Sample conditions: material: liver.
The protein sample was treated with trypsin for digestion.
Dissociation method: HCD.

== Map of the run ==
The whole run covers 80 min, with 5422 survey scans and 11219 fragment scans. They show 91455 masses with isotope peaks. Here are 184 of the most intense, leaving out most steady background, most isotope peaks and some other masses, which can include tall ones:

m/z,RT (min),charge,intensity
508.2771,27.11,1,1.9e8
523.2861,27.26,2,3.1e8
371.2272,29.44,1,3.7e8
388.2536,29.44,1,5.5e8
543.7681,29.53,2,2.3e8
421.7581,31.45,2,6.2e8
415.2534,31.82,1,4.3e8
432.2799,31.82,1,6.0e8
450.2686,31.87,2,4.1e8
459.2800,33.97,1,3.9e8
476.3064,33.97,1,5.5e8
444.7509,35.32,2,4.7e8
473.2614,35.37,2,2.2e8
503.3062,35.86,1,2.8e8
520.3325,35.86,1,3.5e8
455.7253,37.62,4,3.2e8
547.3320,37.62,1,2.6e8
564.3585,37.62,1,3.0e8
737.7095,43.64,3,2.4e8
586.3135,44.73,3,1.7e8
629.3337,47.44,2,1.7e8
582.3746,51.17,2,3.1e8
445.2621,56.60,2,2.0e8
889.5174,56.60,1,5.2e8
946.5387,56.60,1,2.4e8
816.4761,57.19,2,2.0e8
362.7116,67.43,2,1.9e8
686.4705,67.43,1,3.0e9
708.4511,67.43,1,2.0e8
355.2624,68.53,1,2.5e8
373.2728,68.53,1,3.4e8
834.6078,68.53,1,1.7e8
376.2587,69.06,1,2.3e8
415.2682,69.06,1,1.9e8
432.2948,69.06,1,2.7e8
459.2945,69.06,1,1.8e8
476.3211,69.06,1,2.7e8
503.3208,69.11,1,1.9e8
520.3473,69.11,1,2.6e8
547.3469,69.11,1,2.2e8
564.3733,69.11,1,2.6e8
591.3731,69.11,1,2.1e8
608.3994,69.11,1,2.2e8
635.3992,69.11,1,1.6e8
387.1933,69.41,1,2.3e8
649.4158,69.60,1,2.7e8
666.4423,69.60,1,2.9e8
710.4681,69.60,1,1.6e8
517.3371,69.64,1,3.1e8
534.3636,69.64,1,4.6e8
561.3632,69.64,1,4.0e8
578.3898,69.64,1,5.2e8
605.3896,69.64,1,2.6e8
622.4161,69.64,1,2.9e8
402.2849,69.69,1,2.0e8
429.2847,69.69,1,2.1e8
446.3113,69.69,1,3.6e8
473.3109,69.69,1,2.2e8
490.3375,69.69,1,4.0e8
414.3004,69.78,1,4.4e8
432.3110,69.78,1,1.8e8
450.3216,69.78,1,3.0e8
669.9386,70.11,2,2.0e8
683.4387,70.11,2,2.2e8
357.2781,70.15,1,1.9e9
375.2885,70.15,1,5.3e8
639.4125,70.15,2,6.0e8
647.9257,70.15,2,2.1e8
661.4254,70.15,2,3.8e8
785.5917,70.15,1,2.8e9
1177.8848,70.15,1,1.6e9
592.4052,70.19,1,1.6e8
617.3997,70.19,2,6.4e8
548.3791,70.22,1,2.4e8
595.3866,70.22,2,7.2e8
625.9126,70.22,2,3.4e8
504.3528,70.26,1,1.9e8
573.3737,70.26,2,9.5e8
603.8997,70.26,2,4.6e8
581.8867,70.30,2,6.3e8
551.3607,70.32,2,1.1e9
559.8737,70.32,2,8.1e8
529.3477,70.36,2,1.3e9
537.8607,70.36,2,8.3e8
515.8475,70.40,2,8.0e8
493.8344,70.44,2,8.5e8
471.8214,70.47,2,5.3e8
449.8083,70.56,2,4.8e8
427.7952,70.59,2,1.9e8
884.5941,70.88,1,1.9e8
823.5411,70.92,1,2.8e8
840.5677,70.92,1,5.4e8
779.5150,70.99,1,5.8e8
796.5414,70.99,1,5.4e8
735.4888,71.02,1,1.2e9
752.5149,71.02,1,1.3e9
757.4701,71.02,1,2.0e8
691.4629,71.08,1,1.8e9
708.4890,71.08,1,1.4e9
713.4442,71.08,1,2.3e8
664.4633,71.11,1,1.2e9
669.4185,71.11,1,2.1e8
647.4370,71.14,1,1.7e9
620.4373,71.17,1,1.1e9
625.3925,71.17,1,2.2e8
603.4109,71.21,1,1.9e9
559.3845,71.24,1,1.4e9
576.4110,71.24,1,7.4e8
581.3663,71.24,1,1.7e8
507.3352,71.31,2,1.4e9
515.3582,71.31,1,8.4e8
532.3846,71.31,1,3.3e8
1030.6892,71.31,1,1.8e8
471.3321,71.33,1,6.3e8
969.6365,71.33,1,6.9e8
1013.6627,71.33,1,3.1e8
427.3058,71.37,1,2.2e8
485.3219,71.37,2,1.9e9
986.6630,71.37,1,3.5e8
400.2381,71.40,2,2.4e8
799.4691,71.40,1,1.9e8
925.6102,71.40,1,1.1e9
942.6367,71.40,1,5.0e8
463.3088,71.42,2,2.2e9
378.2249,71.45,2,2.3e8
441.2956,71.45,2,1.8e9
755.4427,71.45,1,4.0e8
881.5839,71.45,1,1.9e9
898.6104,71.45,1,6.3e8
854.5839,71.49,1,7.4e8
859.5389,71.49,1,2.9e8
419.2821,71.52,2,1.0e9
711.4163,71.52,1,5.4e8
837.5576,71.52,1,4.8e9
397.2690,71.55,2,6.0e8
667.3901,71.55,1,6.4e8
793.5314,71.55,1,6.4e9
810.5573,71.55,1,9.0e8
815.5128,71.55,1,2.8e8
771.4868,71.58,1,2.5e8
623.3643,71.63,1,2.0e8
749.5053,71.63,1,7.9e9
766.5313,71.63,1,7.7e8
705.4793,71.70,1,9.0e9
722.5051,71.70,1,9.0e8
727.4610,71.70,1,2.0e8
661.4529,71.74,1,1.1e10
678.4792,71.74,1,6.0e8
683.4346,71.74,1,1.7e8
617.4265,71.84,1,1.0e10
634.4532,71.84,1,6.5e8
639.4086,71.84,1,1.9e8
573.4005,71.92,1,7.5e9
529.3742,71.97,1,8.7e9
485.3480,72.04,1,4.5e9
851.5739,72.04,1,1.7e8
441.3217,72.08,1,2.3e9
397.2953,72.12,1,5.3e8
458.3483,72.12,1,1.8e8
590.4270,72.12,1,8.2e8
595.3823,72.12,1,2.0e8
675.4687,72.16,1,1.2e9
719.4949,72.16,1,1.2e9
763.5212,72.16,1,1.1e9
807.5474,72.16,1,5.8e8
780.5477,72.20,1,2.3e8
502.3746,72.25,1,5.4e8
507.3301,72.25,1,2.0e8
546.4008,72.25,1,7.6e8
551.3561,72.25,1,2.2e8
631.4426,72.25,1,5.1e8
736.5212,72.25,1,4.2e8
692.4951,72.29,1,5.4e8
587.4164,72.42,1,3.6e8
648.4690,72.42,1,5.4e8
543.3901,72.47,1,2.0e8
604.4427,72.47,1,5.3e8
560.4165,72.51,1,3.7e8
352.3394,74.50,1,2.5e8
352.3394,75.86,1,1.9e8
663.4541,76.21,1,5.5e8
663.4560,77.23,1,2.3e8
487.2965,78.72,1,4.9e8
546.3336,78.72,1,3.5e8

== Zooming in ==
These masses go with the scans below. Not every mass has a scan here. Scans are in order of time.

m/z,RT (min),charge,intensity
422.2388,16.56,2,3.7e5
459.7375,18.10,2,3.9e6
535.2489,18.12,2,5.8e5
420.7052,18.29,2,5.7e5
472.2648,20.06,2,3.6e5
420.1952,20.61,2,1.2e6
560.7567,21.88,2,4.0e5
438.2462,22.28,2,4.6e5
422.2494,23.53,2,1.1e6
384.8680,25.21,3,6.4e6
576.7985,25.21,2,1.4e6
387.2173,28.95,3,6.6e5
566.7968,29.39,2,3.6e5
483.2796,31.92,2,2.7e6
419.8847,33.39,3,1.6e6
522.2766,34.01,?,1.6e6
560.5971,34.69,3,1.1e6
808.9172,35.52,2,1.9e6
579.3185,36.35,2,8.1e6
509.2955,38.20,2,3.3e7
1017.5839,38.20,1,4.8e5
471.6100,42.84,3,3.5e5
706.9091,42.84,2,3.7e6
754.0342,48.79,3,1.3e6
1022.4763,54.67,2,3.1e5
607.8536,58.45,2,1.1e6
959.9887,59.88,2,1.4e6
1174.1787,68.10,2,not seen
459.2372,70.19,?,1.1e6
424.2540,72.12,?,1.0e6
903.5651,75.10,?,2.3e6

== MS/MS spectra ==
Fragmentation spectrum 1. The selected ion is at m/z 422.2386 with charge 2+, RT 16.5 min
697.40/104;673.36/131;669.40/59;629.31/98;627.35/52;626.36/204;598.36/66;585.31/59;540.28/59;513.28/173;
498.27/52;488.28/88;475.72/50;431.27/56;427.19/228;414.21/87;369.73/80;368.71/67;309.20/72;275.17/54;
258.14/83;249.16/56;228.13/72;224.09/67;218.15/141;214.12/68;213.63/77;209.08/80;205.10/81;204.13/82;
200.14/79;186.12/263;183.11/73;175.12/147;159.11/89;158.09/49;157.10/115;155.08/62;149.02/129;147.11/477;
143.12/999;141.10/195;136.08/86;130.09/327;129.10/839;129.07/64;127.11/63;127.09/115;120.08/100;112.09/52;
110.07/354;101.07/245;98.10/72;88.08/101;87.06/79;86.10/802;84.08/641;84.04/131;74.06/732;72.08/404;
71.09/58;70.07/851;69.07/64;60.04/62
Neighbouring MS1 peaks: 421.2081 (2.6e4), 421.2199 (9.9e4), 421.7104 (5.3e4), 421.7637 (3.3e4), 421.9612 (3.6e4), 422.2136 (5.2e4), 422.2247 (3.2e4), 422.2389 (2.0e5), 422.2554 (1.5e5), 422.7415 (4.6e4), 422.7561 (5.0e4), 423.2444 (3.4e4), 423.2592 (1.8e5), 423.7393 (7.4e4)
Putative IDs:
* (+57.02)-LGQGGVQK - more likely than not, 70%
Ion assignments: 72.08 is imm(V) | 84.04 is imm(Q-NH3) | 84.08 is imm(K-NH3) | 86.10 is imm(L/I) | 101.07 is imm(Q) | 129.10 is y1-H2O | 130.09 is y1-NH3 | 143.12 is a1 | 147.11 is y1 | 200.14 is a2 | 214.12 is int GGV | 228.13 is b2 | 258.14 is y2-NH3 | 275.17 is y2 | 488.28 is y5 | 673.36 is y7

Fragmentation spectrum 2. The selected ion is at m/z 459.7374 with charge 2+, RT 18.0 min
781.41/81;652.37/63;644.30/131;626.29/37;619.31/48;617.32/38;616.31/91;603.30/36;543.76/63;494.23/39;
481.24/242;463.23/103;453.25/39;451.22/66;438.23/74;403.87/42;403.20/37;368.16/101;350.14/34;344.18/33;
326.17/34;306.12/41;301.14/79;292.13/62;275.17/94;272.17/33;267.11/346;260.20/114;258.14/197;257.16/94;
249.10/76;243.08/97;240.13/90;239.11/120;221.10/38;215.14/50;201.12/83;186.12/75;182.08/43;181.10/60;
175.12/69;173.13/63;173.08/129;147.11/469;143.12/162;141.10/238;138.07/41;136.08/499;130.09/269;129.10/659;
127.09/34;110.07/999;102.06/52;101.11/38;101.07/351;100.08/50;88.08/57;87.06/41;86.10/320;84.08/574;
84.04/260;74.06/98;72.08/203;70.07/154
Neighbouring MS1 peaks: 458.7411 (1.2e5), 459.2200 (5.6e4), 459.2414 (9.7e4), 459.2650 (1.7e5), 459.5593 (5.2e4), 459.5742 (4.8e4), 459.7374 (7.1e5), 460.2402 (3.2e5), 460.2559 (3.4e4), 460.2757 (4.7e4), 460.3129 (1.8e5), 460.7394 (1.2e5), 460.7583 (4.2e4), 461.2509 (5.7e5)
Putative IDs:
* HETLYQK - almost certain, 99%
Ion assignments: 74.06 is imm(T) | 84.04 is imm(E-H2O) | 84.08 is imm(K-NH3) | 86.10 is imm(L/I) | 101.07 is imm(Q) | 101.11 is imm(K) | 102.06 is imm(E) | 110.07 is imm(H) | 129.10 is y1-H2O | 130.09 is y1-NH3 | 136.08 is imm(Y) | 147.11 is y1 | 215.14 is int TL | 239.11 is a2 | 249.10 is b2-H2O | 257.16 is y2-H2O | 258.14 is y2-NH3 | 267.11 is b2 | 275.17 is y2 | 292.13 is int YQ | 326.17 is int ETL-H2O | 344.18 is int ETL | 350.14 is b3-H2O | 368.16 is b3 | 438.23 is y3 | 451.22 is p-NH3 2+ | 453.25 is a4 | 463.23 is b4-H2O | 481.24 is b4 | 616.31 is a5 | 626.29 is b5-H2O | 644.30 is b5 | 652.37 is y5 | 781.41 is y6

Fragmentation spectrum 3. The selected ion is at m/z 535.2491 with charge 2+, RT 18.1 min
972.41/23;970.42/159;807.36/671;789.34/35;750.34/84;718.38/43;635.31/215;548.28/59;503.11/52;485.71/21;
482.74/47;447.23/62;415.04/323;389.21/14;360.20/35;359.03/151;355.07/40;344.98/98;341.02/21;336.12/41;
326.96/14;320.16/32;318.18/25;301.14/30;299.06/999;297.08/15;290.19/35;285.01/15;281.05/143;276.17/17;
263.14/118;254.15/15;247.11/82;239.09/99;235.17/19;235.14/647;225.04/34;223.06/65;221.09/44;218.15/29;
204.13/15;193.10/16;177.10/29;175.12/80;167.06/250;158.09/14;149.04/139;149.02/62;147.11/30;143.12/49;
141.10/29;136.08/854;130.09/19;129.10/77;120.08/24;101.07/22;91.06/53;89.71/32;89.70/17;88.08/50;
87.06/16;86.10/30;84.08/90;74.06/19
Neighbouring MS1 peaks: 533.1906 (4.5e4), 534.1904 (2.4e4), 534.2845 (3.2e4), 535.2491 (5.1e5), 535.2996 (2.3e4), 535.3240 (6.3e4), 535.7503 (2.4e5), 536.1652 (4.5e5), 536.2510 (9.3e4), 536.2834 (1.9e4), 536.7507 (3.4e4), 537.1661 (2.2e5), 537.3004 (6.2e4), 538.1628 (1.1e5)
Putative IDs:
* VYGDSTSGQR - almost certain, 99%
Ion assignments: 74.06 is imm(T) | 101.07 is imm(Q) | 136.08 is imm(Y) | 158.09 is y1-NH3 | 175.12 is y1 | 235.14 is a2 | 263.14 is b2 | 320.16 is b3 | 336.12 is int YGD | 360.20 is y3 | 447.23 is y4 | 485.71 is y9 2+ | 548.28 is y5 | 635.31 is y6 | 750.34 is y7 | 789.34 is y8-H2O | 807.36 is y8 | 970.42 is y9

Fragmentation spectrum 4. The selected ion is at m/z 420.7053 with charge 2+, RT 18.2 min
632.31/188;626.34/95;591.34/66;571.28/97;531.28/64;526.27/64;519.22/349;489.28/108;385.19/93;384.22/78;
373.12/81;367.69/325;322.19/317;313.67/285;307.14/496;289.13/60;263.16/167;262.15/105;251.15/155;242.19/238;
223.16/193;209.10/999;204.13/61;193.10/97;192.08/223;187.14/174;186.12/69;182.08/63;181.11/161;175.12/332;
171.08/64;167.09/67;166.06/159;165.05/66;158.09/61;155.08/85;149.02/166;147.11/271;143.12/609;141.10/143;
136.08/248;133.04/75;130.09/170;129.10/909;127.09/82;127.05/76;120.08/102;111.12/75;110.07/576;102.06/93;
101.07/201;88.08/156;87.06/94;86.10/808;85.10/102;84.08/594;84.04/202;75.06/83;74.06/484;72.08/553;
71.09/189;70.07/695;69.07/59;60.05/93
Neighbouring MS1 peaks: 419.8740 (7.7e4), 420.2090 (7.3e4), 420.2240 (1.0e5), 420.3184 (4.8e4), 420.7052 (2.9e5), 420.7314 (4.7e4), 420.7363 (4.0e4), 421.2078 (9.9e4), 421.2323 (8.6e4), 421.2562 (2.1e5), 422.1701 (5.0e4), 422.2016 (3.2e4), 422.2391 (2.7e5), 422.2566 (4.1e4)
Putative IDs:
* AHLPDC(+57.02)K - almost certain, 98%
Ion assignments: 70.07 is imm(P) | 84.08 is imm(K-NH3) | 86.10 is imm(L/I) | 110.07 is imm(H) | 129.10 is y1-H2O | 130.09 is y1-NH3 | 133.04 is imm(C(cam)) | 147.11 is y1 | 181.11 is a2 | 209.10 is b2 | 289.13 is y2-H2O | 307.14 is y2 | 322.19 is b3 | 373.12 is int PDC(+57.02) | 385.19 is y6 2+ | 519.22 is y4 | 632.31 is y5

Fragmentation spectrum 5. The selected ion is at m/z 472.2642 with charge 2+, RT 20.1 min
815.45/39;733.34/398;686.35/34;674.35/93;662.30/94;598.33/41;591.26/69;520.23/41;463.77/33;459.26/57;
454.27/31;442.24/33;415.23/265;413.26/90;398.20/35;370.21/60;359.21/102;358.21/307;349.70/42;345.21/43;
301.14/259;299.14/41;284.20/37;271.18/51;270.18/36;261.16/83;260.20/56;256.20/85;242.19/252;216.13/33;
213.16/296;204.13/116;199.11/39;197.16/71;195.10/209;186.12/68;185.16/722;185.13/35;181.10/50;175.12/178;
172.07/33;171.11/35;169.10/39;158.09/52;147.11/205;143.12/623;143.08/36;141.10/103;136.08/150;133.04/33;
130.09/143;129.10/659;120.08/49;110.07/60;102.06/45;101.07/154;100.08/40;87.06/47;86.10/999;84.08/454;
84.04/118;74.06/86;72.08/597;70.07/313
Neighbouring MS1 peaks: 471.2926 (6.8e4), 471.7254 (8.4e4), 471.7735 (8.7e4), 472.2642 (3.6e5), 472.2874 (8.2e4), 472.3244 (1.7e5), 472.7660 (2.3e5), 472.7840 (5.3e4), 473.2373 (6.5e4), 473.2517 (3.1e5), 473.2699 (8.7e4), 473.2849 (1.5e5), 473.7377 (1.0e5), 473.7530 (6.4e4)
Putative IDs:
* LVGGTTPGKGG - less likely, 30%
Ion assignments: 70.07 is imm(P) | 72.08 is imm(V) | 74.06 is imm(T) | 84.08 is imm(K-NH3) | 86.10 is imm(L/I) | 185.16 is a2 | 213.16 is b2 | 242.19 is a3 | 261.16 is y3 | 270.18 is b3 | 398.20 is y5-NH3 | 415.23 is y5 | 674.35 is y8

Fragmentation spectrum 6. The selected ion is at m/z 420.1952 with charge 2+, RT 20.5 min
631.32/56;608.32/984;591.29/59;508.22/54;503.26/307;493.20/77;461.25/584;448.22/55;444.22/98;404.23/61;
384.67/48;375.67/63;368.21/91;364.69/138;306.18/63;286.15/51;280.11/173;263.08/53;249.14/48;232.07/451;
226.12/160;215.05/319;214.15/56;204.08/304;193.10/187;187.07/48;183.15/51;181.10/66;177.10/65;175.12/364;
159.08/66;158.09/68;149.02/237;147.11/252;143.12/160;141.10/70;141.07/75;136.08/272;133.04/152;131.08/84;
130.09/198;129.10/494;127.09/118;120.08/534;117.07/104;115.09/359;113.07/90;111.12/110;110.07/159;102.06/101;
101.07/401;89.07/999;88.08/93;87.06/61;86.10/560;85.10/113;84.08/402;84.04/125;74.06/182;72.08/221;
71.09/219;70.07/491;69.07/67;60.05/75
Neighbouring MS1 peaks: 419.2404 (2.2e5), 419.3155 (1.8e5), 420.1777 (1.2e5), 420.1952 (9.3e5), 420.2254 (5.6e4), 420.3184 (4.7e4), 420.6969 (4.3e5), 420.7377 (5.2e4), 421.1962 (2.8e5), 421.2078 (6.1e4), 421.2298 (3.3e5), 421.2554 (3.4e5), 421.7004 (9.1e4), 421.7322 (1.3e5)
Putative IDs:
* AC(+57.02)FGTQR - almost certain, 99%
Ion assignments: 74.06 is imm(T) | 84.04 is imm(Q-NH3) | 101.07 is imm(Q) | 120.08 is imm(F) | 133.04 is imm(C(cam)) | 158.09 is y1-NH3 | 175.12 is y1 | 204.08 is a2 | 232.07 is b2 | 286.15 is y2-NH3 | 375.67 is y6-H2O 2+ | 384.67 is y6 2+ | 404.23 is y3 | 444.22 is y4-NH3 | 461.25 is y4 | 591.29 is y5-NH3 | 608.32 is y5

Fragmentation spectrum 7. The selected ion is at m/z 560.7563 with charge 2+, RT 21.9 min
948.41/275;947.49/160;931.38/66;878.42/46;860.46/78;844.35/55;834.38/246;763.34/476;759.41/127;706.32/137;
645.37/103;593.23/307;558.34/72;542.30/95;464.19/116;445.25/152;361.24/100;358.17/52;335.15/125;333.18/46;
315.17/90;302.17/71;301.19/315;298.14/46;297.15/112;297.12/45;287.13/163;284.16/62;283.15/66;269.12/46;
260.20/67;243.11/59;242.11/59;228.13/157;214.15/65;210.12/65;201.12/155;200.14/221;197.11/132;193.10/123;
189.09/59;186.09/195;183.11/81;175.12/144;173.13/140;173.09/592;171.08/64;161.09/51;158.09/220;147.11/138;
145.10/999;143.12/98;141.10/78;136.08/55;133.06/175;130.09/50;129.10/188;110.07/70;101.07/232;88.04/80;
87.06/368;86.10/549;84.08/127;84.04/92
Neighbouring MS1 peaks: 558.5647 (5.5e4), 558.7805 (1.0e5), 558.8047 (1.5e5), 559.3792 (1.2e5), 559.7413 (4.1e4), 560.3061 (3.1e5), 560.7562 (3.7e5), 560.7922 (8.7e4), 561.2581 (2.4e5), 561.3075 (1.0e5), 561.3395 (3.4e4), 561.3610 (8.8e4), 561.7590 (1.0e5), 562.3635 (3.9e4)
Putative IDs:
* TANAGIEEC(+57.02)R - almost certain, 99%
Ion assignments: 84.04 is imm(E-H2O) | 86.10 is imm(L/I) | 87.06 is imm(N) | 145.10 is a2 | 158.09 is y1-NH3 | 173.09 is b2 | 175.12 is y1 | 186.09 is int AN | 243.11 is int NAG | 269.12 is b3-H2O | 287.13 is b3 | 335.15 is y2 | 358.17 is b4 | 464.19 is y3 | 593.23 is y4 | 706.32 is y5 | 763.34 is y6 | 834.38 is y7 | 931.38 is y8-NH3 | 948.41 is y8

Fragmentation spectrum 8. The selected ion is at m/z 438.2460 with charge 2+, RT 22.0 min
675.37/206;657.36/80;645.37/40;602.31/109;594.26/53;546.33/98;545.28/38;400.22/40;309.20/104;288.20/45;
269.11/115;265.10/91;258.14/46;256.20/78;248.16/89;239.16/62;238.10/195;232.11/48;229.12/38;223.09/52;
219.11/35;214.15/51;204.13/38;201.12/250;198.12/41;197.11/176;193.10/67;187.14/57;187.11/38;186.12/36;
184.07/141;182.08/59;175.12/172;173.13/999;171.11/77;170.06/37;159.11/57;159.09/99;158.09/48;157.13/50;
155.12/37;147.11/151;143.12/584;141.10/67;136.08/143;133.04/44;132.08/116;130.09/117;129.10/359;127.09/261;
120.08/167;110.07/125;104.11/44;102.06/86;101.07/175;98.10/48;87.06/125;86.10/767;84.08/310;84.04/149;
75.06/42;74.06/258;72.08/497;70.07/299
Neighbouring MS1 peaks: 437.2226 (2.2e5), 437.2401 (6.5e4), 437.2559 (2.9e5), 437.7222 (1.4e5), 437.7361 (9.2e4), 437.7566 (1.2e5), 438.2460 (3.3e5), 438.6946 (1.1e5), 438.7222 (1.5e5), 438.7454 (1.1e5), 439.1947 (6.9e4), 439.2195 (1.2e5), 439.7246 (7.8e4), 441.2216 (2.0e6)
Putative IDs:
* TVEGAGLTK - about even, 60%
Ion assignments: 72.08 is imm(V) | 74.06 is a1 | 84.04 is imm(E-H2O) | 84.08 is imm(K-NH3) | 86.10 is imm(L/I) | 102.06 is imm(E) | 129.10 is y1-H2O | 130.09 is y1-NH3 | 147.11 is y1 | 173.13 is a2 | 201.12 is b2 | 248.16 is y2 | 546.33 is y6 | 657.36 is y7-H2O | 675.37 is y7

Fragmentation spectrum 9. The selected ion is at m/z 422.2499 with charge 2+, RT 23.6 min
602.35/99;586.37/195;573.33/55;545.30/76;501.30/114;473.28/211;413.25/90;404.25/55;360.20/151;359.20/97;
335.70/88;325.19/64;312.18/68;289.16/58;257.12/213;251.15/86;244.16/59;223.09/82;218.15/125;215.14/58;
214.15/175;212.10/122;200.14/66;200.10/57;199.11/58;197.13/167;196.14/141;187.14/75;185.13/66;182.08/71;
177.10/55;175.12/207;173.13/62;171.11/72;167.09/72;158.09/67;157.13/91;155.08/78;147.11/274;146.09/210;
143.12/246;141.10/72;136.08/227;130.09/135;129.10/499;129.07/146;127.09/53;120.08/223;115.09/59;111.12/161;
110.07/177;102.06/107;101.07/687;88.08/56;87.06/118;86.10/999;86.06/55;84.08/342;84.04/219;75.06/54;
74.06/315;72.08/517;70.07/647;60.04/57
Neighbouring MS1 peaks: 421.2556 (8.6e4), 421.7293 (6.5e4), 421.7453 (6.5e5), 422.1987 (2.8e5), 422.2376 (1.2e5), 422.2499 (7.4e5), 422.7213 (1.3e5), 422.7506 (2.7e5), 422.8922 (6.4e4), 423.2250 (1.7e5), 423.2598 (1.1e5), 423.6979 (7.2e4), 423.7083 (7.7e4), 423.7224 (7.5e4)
Putative IDs:
* QITPSVAK - highly likely, 85%
Ion assignments: 60.04 is imm(S) | 70.07 is imm(P) | 72.08 is imm(V) | 74.06 is imm(T) | 84.04 is imm(Q-NH3) | 84.08 is imm(K-NH3) | 86.10 is imm(L/I) | 101.07 is a1 | 129.10 is y1-H2O | 130.09 is y1-NH3 | 147.11 is y1 | 200.14 is y2-H2O | 214.15 is a2 | 218.15 is y2 | 251.15 is y5 2+ | 325.19 is b3-H2O | 404.25 is y4 | 413.25 is p-H2O 2+ | 501.30 is y5 | 602.35 is y6

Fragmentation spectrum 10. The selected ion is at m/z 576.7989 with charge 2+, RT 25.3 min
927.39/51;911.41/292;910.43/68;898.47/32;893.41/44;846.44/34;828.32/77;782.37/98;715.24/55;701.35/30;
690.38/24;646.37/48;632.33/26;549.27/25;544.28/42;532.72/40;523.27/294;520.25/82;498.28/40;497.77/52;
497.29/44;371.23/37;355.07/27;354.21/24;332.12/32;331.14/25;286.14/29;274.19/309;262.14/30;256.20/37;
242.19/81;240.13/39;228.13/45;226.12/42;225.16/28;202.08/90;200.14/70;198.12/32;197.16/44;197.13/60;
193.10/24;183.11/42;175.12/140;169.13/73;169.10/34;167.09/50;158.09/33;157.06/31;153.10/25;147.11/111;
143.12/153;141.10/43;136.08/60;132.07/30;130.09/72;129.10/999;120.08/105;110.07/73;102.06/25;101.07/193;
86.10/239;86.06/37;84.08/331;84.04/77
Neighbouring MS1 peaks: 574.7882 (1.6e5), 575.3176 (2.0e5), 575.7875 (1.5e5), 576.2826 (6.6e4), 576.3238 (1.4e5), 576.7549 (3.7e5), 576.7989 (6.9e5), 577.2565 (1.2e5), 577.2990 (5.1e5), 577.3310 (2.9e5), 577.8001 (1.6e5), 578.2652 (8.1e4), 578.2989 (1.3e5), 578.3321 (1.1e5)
Putative IDs:
* LKETEYDVR - almost certain, 99%
Ion assignments: 84.04 is imm(E-H2O) | 84.08 is imm(K-NH3) | 86.10 is imm(L/I) | 102.06 is imm(E) | 136.08 is imm(Y) | 158.09 is y1-NH3 | 175.12 is y1 | 225.16 is b2-NH3 | 242.19 is b2 | 274.19 is y2 | 371.23 is b3 | 520.25 is y8 2+ | 782.37 is y6 | 911.41 is y7

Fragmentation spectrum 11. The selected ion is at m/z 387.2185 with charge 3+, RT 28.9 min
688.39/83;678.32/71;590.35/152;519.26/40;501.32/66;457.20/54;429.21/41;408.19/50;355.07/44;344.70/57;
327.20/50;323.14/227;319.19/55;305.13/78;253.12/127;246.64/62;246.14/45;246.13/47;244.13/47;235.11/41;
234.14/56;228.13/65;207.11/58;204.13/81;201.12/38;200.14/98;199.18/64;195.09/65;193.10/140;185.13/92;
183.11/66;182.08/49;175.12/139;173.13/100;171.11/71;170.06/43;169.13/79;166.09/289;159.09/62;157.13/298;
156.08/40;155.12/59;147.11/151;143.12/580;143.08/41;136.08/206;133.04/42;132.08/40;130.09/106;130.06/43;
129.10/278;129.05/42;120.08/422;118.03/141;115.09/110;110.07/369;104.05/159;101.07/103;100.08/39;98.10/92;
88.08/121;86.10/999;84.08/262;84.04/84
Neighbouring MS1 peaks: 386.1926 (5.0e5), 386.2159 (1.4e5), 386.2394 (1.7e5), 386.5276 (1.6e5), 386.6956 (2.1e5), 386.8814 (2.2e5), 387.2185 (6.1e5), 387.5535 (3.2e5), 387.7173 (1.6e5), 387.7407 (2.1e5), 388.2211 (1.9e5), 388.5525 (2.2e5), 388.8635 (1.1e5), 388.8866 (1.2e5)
Putative IDs: not identified

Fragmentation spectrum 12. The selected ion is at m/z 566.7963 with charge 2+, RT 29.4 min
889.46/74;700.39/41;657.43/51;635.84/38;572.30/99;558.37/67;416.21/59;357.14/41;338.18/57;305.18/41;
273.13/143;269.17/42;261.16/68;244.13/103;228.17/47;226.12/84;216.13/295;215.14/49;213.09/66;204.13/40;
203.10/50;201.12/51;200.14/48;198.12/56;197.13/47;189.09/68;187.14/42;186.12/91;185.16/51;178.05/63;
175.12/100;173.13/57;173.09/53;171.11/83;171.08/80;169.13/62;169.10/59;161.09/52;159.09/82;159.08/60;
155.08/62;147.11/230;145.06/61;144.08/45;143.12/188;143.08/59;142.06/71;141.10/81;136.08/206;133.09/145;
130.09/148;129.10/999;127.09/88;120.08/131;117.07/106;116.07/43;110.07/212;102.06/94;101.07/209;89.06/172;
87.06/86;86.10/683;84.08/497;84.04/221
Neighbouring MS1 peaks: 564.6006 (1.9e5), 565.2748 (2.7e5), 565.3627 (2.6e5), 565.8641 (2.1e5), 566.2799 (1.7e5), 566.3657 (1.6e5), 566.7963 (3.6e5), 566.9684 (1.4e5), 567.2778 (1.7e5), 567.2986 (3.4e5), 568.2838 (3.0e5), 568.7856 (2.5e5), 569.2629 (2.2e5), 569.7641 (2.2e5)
Putative IDs:
* (+57.02)-SVEAAAELSAK - about even, 40%
Ion assignments: 84.04 is imm(E-H2O) | 84.08 is imm(K-NH3) | 86.10 is imm(L/I) | 102.06 is imm(E) | 117.07 is a1 | 129.10 is y1-H2O | 130.09 is y1-NH3 | 145.06 is b1 | 147.11 is y1 | 200.14 is y2-H2O | 201.12 is y2-NH3 | 216.13 is a2 | 226.12 is b2-H2O | 244.13 is b2 | 305.18 is y3 | 889.46 is y9

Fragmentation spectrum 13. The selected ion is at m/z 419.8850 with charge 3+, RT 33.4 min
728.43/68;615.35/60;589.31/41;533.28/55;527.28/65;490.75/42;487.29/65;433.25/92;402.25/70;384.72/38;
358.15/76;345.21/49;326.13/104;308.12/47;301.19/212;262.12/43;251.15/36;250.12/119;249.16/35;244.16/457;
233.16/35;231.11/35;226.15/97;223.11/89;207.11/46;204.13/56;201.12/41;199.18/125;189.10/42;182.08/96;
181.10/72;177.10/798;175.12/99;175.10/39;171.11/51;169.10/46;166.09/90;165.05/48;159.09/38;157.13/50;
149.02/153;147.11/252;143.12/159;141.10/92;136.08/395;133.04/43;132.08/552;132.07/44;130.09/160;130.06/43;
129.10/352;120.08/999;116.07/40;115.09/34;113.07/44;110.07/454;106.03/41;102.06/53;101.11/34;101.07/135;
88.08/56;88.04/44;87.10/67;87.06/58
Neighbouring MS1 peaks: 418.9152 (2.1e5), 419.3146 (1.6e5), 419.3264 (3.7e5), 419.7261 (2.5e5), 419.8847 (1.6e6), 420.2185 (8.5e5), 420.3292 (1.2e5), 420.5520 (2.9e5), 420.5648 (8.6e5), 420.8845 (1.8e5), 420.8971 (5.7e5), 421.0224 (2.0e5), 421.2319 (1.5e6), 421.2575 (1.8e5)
Putative IDs:
* (+57.02)-FGMHLQAATPK - highly likely, 85%
Ion assignments: 101.07 is imm(Q) | 101.11 is imm(K) | 110.07 is imm(H) | 120.08 is imm(F) | 129.10 is y1-H2O | 130.09 is y1-NH3 | 147.11 is y1 | 177.10 is a1 | 226.15 is y2-H2O | 244.16 is y2 | 251.15 is int HL | 262.12 is b2 | 326.13 is int GMH | 345.21 is y3 | 433.25 is y8 2+ | 487.29 is y5 | 527.28 is y10 2+ | 615.35 is y6 | 728.43 is y7

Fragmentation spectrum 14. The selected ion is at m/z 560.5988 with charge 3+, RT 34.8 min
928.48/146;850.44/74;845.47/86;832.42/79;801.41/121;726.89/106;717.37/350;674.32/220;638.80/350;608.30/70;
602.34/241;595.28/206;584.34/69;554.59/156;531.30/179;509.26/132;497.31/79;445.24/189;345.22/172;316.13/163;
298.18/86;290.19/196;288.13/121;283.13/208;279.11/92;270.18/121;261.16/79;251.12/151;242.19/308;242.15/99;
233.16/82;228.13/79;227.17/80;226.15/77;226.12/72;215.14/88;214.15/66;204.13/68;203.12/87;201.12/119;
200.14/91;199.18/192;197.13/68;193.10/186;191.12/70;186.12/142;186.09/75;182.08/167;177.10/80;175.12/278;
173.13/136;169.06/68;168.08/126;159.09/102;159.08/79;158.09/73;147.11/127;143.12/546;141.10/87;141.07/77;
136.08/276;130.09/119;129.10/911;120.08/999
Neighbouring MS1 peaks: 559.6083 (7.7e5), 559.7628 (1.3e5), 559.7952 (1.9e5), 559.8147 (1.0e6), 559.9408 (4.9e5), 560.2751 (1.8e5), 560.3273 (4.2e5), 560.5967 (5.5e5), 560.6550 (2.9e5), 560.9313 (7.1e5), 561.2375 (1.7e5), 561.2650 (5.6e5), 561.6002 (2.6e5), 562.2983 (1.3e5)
Putative IDs:
* QGFASGDGDKDAWAVR - almost certain, 99%
Ion assignments: 120.08 is imm(F) | 158.09 is a2 | 159.09 is imm(W) | 168.08 is b2-H2O | 169.06 is b2-NH3 | 175.12 is y1 | 186.09 is b2 | 316.13 is b3-NH3 | 345.22 is y3 | 509.26 is y9 2+ | 531.30 is y4 | 554.59 is p-H2O 3+ | 595.28 is y11 2+ | 602.34 is y5 | 638.80 is y12 2+ | 674.32 is y13 2+ | 717.37 is y6 | 845.47 is y7

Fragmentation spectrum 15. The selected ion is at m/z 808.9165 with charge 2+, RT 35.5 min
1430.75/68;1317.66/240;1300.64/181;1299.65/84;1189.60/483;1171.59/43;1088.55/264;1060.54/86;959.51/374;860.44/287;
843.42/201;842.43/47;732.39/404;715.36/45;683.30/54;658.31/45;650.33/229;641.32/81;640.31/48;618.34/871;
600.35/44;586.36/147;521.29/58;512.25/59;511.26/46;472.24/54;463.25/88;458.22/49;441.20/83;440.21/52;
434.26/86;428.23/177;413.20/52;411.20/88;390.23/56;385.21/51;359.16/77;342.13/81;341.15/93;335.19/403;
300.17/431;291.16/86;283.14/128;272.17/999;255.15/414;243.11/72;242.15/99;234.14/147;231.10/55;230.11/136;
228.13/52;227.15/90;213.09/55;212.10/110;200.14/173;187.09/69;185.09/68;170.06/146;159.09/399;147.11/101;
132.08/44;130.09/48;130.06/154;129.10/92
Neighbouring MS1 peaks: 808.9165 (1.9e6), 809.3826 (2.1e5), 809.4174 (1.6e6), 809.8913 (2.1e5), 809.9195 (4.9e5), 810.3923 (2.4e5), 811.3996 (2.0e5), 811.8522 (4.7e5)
Putative IDs:
* WLQTEVQNPSVTSK - almost certain, 99%
Ion assignments: 129.10 is y1-H2O | 130.09 is y1-NH3 | 147.11 is y1 | 159.09 is imm(W) | 185.09 is int PS | 212.10 is int NP | 213.09 is int TE-H2O | 228.13 is int VQ | 230.11 is int QT | 231.10 is int TE | 234.14 is y2 | 242.15 is int LQ | 243.11 is int QN | 272.17 is a2 | 300.17 is b2 | 335.19 is y3 | 341.15 is int QTE-H2O | 359.16 is int QTE | 385.21 is int PSVT | 411.20 is b3-NH3 | 428.23 is b3 | 434.26 is y4 | 458.22 is int QTEV | 472.24 is int LQTE | 511.26 is b4-H2O | 512.25 is b4-NH3 | 521.29 is y5 | 618.34 is y6 | 640.31 is b5-H2O | 650.33 is y12-H2O 2+ | 658.31 is b5 | 715.36 is y7-NH3 | 732.39 is y7 | 842.43 is y8-H2O | 843.42 is y8-NH3 | 860.44 is y8 | 959.51 is y9 | 1088.55 is y10 | 1171.59 is y11-H2O | 1189.60 is y11 | 1299.65 is y12-H2O | 1300.64 is y12-NH3 | 1317.66 is y12 | 1430.75 is y13

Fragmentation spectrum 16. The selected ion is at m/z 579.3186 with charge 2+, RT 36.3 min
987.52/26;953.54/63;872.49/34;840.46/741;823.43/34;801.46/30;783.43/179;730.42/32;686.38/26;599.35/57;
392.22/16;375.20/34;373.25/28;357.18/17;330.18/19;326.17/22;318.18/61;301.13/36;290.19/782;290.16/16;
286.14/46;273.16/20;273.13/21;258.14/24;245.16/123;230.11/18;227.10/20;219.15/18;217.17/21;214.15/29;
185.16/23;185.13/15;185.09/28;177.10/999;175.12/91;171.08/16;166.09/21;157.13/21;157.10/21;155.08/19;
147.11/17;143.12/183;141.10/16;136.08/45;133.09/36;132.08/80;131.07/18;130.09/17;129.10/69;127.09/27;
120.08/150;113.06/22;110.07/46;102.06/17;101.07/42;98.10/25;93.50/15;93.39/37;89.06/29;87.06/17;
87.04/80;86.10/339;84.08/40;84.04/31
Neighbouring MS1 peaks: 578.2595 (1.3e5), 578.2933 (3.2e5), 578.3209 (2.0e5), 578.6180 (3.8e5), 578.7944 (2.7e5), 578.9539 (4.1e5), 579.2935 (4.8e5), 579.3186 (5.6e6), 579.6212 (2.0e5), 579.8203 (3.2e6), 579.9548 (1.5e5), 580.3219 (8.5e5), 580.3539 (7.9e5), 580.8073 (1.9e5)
Putative IDs:
* (+57.02)-FIGPSPEVVR - more likely than not, 80%
Ion assignments: 84.04 is imm(E-H2O) | 86.10 is imm(L/I) | 102.06 is imm(E) | 120.08 is imm(F) | 127.09 is int GP-CO | 155.08 is int GP | 157.10 is int PS-CO | 175.12 is y1 | 177.10 is a1 | 185.09 is int PS | 227.10 is int PE | 290.19 is a2 | 318.18 is b2 | 326.17 is int PEV | 373.25 is y3 | 375.20 is b3 | 392.22 is y7 2+ | 599.35 is y5 | 686.38 is y6 | 783.43 is y7 | 823.43 is y8-NH3 | 840.46 is y8 | 953.54 is y9

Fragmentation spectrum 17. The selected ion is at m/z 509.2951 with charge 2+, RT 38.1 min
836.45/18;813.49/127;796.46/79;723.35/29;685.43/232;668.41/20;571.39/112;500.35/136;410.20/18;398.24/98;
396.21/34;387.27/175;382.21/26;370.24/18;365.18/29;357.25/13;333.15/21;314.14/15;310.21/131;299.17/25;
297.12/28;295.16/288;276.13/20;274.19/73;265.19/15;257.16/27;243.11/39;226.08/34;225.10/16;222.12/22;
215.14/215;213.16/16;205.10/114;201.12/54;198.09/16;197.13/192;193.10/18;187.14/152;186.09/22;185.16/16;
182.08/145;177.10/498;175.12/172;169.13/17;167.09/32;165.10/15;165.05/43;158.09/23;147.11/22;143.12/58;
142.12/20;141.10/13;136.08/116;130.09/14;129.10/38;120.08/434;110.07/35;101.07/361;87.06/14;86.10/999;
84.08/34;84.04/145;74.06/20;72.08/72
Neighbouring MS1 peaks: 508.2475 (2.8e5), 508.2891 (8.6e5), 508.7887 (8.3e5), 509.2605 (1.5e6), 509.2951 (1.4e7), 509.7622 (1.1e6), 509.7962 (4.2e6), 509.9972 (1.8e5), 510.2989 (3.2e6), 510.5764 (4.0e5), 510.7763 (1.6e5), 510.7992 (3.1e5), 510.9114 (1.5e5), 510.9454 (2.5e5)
Putative IDs:
* GFQNAILVR - highly likely, 90%
* GFQNALIVR - less likely, 10%
Mass alone cannot separate the I and L versions.
Ion assignments under the best match: 72.08 is imm(V) | 84.04 is imm(Q-NH3) | 86.10 is imm(L/I) | 87.06 is imm(N) | 101.07 is imm(Q) | 120.08 is imm(F) | 158.09 is y1-NH3 | 175.12 is y1 | 177.10 is a2 | 185.16 is int LV-CO | 186.09 is int NA | 205.10 is b2 | 213.16 is int LV | 243.11 is int QN | 257.16 is y2-NH3 | 274.19 is y2 | 276.13 is int FQ | 299.17 is int NAI | 314.14 is int QNA | 333.15 is b3 | 370.24 is y3-NH3 | 387.27 is y3 | 500.35 is y4 | 571.39 is y5 | 668.41 is y6-NH3 | 685.43 is y6 | 796.46 is y7-NH3 | 813.49 is y7

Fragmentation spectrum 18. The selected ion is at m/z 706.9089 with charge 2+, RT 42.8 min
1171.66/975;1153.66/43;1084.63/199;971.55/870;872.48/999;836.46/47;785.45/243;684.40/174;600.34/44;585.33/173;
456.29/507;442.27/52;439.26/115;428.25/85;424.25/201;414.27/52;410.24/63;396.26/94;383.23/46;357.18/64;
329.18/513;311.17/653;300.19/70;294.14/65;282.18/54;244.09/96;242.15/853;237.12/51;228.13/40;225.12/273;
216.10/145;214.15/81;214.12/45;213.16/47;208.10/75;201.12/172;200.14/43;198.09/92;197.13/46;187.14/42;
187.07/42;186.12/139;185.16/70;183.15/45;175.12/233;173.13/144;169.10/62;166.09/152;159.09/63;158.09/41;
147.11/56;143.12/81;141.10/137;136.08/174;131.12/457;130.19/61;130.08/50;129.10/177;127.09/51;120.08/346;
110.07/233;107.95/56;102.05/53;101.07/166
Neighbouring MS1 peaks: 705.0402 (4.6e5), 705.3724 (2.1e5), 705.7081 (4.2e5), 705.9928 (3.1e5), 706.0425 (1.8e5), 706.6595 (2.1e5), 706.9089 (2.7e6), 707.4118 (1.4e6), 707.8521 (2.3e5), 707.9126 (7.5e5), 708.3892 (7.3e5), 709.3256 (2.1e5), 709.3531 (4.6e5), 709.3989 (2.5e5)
Putative IDs:
* IQSIVSTVEPALR - almost certain, 99%
Ion assignments: 101.07 is imm(Q) | 102.05 is imm(E) | 141.10 is int PA-CO | 158.09 is y1-NH3 | 169.10 is int PA | 173.13 is int SI-CO | 175.12 is y1 | 185.16 is int IV-CO | 198.09 is int QS-H2O | 201.12 is int SI | 213.16 is int IV | 214.15 is a2 | 216.10 is int QS | 225.12 is b2-NH3 | 242.15 is b2 | 282.18 is int PAL | 300.19 is int SIV | 311.17 is b3-H2O | 329.18 is b3 | 414.27 is a4 | 424.25 is b4-H2O | 428.25 is int QSIV | 439.26 is y4-NH3 | 442.27 is b4 | 456.29 is y4 | 585.33 is y5 | 684.40 is y6 | 785.45 is y7 | 872.48 is y8 | 971.55 is y9 | 1084.63 is y10 | 1153.66 is y11-H2O | 1171.66 is y11

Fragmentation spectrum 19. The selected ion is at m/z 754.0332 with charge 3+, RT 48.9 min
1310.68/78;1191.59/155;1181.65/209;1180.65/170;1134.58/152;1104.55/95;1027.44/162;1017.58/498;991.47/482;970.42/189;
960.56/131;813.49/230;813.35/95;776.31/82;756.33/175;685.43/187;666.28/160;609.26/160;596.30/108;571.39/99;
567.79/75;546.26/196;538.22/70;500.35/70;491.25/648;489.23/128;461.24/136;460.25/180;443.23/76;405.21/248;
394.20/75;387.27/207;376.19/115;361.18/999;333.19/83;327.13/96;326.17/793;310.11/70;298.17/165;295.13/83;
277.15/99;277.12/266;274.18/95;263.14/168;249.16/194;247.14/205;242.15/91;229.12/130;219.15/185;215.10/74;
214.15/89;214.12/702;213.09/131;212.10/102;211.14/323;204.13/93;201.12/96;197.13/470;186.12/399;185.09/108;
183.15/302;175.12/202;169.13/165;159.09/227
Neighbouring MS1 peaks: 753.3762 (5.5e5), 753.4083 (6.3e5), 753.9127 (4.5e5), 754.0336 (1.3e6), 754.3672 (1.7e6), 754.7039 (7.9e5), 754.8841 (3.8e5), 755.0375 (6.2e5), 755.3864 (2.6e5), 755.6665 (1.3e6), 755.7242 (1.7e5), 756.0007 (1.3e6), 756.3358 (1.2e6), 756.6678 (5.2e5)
Putative IDs:
* DHGDLAFVDVPNDSSFQIVK(+57.02) - less likely, 25%
Ion assignments: 186.12 is y1-H2O | 204.13 is y1 | 310.11 is b3 | 538.22 is b5 | 596.30 is y10 2+ | 609.26 is b6 | 756.33 is b7 | 970.42 is b9 | 1191.59 is y10

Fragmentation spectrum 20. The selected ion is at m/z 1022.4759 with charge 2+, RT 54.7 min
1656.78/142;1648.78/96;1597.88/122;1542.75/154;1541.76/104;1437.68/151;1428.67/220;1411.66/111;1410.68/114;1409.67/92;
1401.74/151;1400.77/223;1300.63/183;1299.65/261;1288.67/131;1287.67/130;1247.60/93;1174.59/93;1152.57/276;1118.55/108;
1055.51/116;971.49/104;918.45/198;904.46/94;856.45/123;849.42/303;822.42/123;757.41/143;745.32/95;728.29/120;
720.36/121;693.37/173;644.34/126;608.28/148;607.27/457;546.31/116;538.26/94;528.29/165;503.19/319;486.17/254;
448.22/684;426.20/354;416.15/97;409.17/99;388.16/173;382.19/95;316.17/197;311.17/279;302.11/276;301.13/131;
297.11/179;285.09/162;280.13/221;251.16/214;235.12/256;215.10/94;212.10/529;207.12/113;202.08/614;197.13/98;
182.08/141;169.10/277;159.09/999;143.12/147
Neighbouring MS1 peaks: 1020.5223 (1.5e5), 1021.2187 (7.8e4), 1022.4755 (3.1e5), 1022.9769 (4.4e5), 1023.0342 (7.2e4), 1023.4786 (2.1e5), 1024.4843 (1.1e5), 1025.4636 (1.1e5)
Putative IDs:
* SNWDLEFPHPTLPNVDY - almost certain, 99%
Ion assignments: 159.09 is imm(W) | 182.08 is y1 | 202.08 is b2 | 207.12 is int PH-CO | 212.10 is int PN | 215.10 is int VD | 235.12 is int PH | 297.11 is y2 | 301.13 is int NW | 302.11 is int WD | 311.17 is int PNV | 382.19 is int FPH | 388.16 is b3 | 416.15 is int NWD | 426.20 is int PNVD | 486.17 is b4-NH3 | 503.19 is b4 | 546.31 is int PHPTL | 607.27 is y5 | 720.36 is y6 | 728.29 is b6-NH3 | 745.32 is b6 | 918.45 is y8 | 1055.51 is y9 | 1152.57 is y10 | 1299.65 is y11 | 1410.68 is y12-H2O | 1411.66 is y12-NH3 | 1428.67 is y12 | 1437.68 is b12 | 1541.76 is y13 | 1648.78 is b14 | 1656.78 is y14

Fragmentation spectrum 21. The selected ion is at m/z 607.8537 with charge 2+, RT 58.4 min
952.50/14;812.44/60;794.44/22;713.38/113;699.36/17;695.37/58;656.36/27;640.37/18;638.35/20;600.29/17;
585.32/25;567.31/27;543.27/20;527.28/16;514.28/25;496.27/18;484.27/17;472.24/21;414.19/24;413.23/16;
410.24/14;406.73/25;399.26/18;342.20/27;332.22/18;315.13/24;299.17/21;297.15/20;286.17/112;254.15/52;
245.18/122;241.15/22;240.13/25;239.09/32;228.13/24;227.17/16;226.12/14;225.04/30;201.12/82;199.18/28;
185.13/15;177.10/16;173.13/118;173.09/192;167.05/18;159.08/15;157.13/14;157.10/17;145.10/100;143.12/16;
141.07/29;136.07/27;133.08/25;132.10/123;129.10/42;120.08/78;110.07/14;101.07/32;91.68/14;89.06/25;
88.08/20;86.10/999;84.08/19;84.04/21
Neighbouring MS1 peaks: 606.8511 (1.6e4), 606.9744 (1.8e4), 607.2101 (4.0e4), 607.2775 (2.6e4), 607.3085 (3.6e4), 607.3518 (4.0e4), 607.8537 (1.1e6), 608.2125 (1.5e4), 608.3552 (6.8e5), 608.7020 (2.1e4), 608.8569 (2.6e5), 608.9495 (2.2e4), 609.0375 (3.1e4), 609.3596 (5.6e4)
Putative IDs:
* TALLDAAGVASLL - almost certain, 99%
Ion assignments: 86.10 is imm(L/I) | 129.10 is int GV-CO | 132.10 is y1 | 141.07 is int AS-H2O | 145.10 is a2 | 157.10 is int GV | 157.13 is int AL-CO | 159.08 is int AS | 173.09 is b2 | 173.13 is int SL-CO | 185.13 is int AL | 201.12 is int SL | 227.17 is y2-H2O | 228.13 is int AGV | 245.18 is y2 | 286.17 is b3 | 299.17 is int AAGV | 315.13 is int DAAG | 332.22 is y3 | 342.20 is int LLD | 399.26 is b4 | 413.23 is int ALLD | 496.27 is b5-H2O | 514.28 is b5 | 567.31 is b6-H2O | 585.32 is b6 | 638.35 is b7-H2O | 656.36 is b7 | 695.37 is b8-H2O | 713.38 is b8 | 794.44 is b9-H2O | 812.44 is b9 | 952.50 is b11-H2O

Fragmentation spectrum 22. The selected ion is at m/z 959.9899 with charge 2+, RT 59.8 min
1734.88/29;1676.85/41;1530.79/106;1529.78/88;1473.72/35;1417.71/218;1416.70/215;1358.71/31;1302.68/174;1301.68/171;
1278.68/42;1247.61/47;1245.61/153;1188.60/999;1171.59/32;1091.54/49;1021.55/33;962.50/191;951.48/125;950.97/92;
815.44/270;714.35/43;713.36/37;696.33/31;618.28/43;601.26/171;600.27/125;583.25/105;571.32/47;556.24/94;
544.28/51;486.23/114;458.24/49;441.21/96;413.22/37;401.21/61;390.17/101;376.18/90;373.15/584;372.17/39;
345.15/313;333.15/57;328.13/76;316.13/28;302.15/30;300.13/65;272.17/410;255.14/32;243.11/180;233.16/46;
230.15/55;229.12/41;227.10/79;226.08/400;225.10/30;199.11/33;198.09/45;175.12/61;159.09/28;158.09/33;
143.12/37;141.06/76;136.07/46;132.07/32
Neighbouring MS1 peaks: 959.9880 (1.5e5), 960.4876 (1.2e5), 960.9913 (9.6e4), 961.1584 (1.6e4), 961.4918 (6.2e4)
Putative IDs: unidentified

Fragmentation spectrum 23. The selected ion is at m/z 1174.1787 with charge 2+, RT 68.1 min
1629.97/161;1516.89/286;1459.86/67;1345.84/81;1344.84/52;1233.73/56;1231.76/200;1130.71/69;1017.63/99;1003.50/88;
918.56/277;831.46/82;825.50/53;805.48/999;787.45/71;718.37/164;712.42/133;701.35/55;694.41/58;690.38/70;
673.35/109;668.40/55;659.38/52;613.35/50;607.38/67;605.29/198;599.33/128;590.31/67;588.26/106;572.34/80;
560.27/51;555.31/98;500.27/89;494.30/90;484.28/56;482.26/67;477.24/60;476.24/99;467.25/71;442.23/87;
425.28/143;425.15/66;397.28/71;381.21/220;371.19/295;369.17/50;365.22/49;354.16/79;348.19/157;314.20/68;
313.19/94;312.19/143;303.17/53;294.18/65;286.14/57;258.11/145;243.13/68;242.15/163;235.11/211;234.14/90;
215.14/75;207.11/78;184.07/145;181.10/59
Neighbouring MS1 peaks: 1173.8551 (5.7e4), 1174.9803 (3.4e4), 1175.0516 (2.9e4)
Putative IDs:
* YALQELLGDITLVIPTLIFSK - almost certain, 99%
Ion assignments: 207.11 is a2 | 215.14 is int IT | 234.14 is y2 | 235.11 is b2 | 242.15 is int LQ | 243.13 is int EL | 258.11 is int QE | 286.14 is int LGD | 294.18 is int IPT-H2O | 312.19 is int IPT | 313.19 is int ALQ | 314.20 is int TLV | 348.19 is b3 | 371.19 is int LQE | 381.21 is y3 | 442.23 is int ALQE | 476.24 is b4 | 484.28 is int LQEL | 494.30 is y4 | 572.34 is int PTLIF | 588.26 is b5-NH3 | 605.29 is b5 | 607.38 is y5 | 659.38 is int PTLIFS | 690.38 is a6 | 701.35 is b6-NH3 | 718.37 is b6 | 805.48 is y7 | 831.46 is b7 | 918.56 is y8 | 1003.50 is b9 | 1017.63 is y9 | 1130.71 is y10 | 1231.76 is y11 | 1344.84 is y12 | 1345.84 is y12 M+1 | 1459.86 is y13 | 1516.89 is y14 | 1629.97 is y15

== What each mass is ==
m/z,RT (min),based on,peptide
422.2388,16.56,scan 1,(+57.02)-LGQGGVQK (uncertain)
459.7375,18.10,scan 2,HETLYQK
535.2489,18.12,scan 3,VYGDSTSGQR
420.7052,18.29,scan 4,AHLPDC(+57.02)K
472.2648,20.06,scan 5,LVGGTTPGKGG (only a guess)
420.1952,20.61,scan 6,AC(+57.02)FGTQR
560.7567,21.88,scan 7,TANAGIEEC(+57.02)R
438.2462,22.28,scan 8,TVEGAGLTK (uncertain)
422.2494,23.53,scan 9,QITPSVAK
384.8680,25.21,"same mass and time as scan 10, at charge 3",LKETEYDVR
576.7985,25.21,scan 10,LKETEYDVR
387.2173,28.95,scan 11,no label
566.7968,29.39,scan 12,(+57.02)-SVEAAAELSAK (only a guess)
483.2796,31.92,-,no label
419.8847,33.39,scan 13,(+57.02)-FGMHLQAATPK
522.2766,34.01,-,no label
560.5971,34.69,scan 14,QGFASGDGDKDAWAVR
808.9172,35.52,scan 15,WLQTEVQNPSVTSK
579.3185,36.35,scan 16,(+57.02)-FIGPSPEVVR (uncertain)
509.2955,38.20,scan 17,GFQNAILVR
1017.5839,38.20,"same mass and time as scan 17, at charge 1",GFQNAILVR
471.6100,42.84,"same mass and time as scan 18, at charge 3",IQSIVSTVEPALR
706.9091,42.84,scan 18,IQSIVSTVEPALR
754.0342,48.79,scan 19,DHGDLAFVDVPNDSSFQIVK(+57.02) (only a guess)
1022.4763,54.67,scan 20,SNWDLEFPHPTLPNVDY
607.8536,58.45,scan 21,TALLDAAGVASLL
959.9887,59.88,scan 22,no label
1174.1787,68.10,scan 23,YALQELLGDITLVIPTLIFSK
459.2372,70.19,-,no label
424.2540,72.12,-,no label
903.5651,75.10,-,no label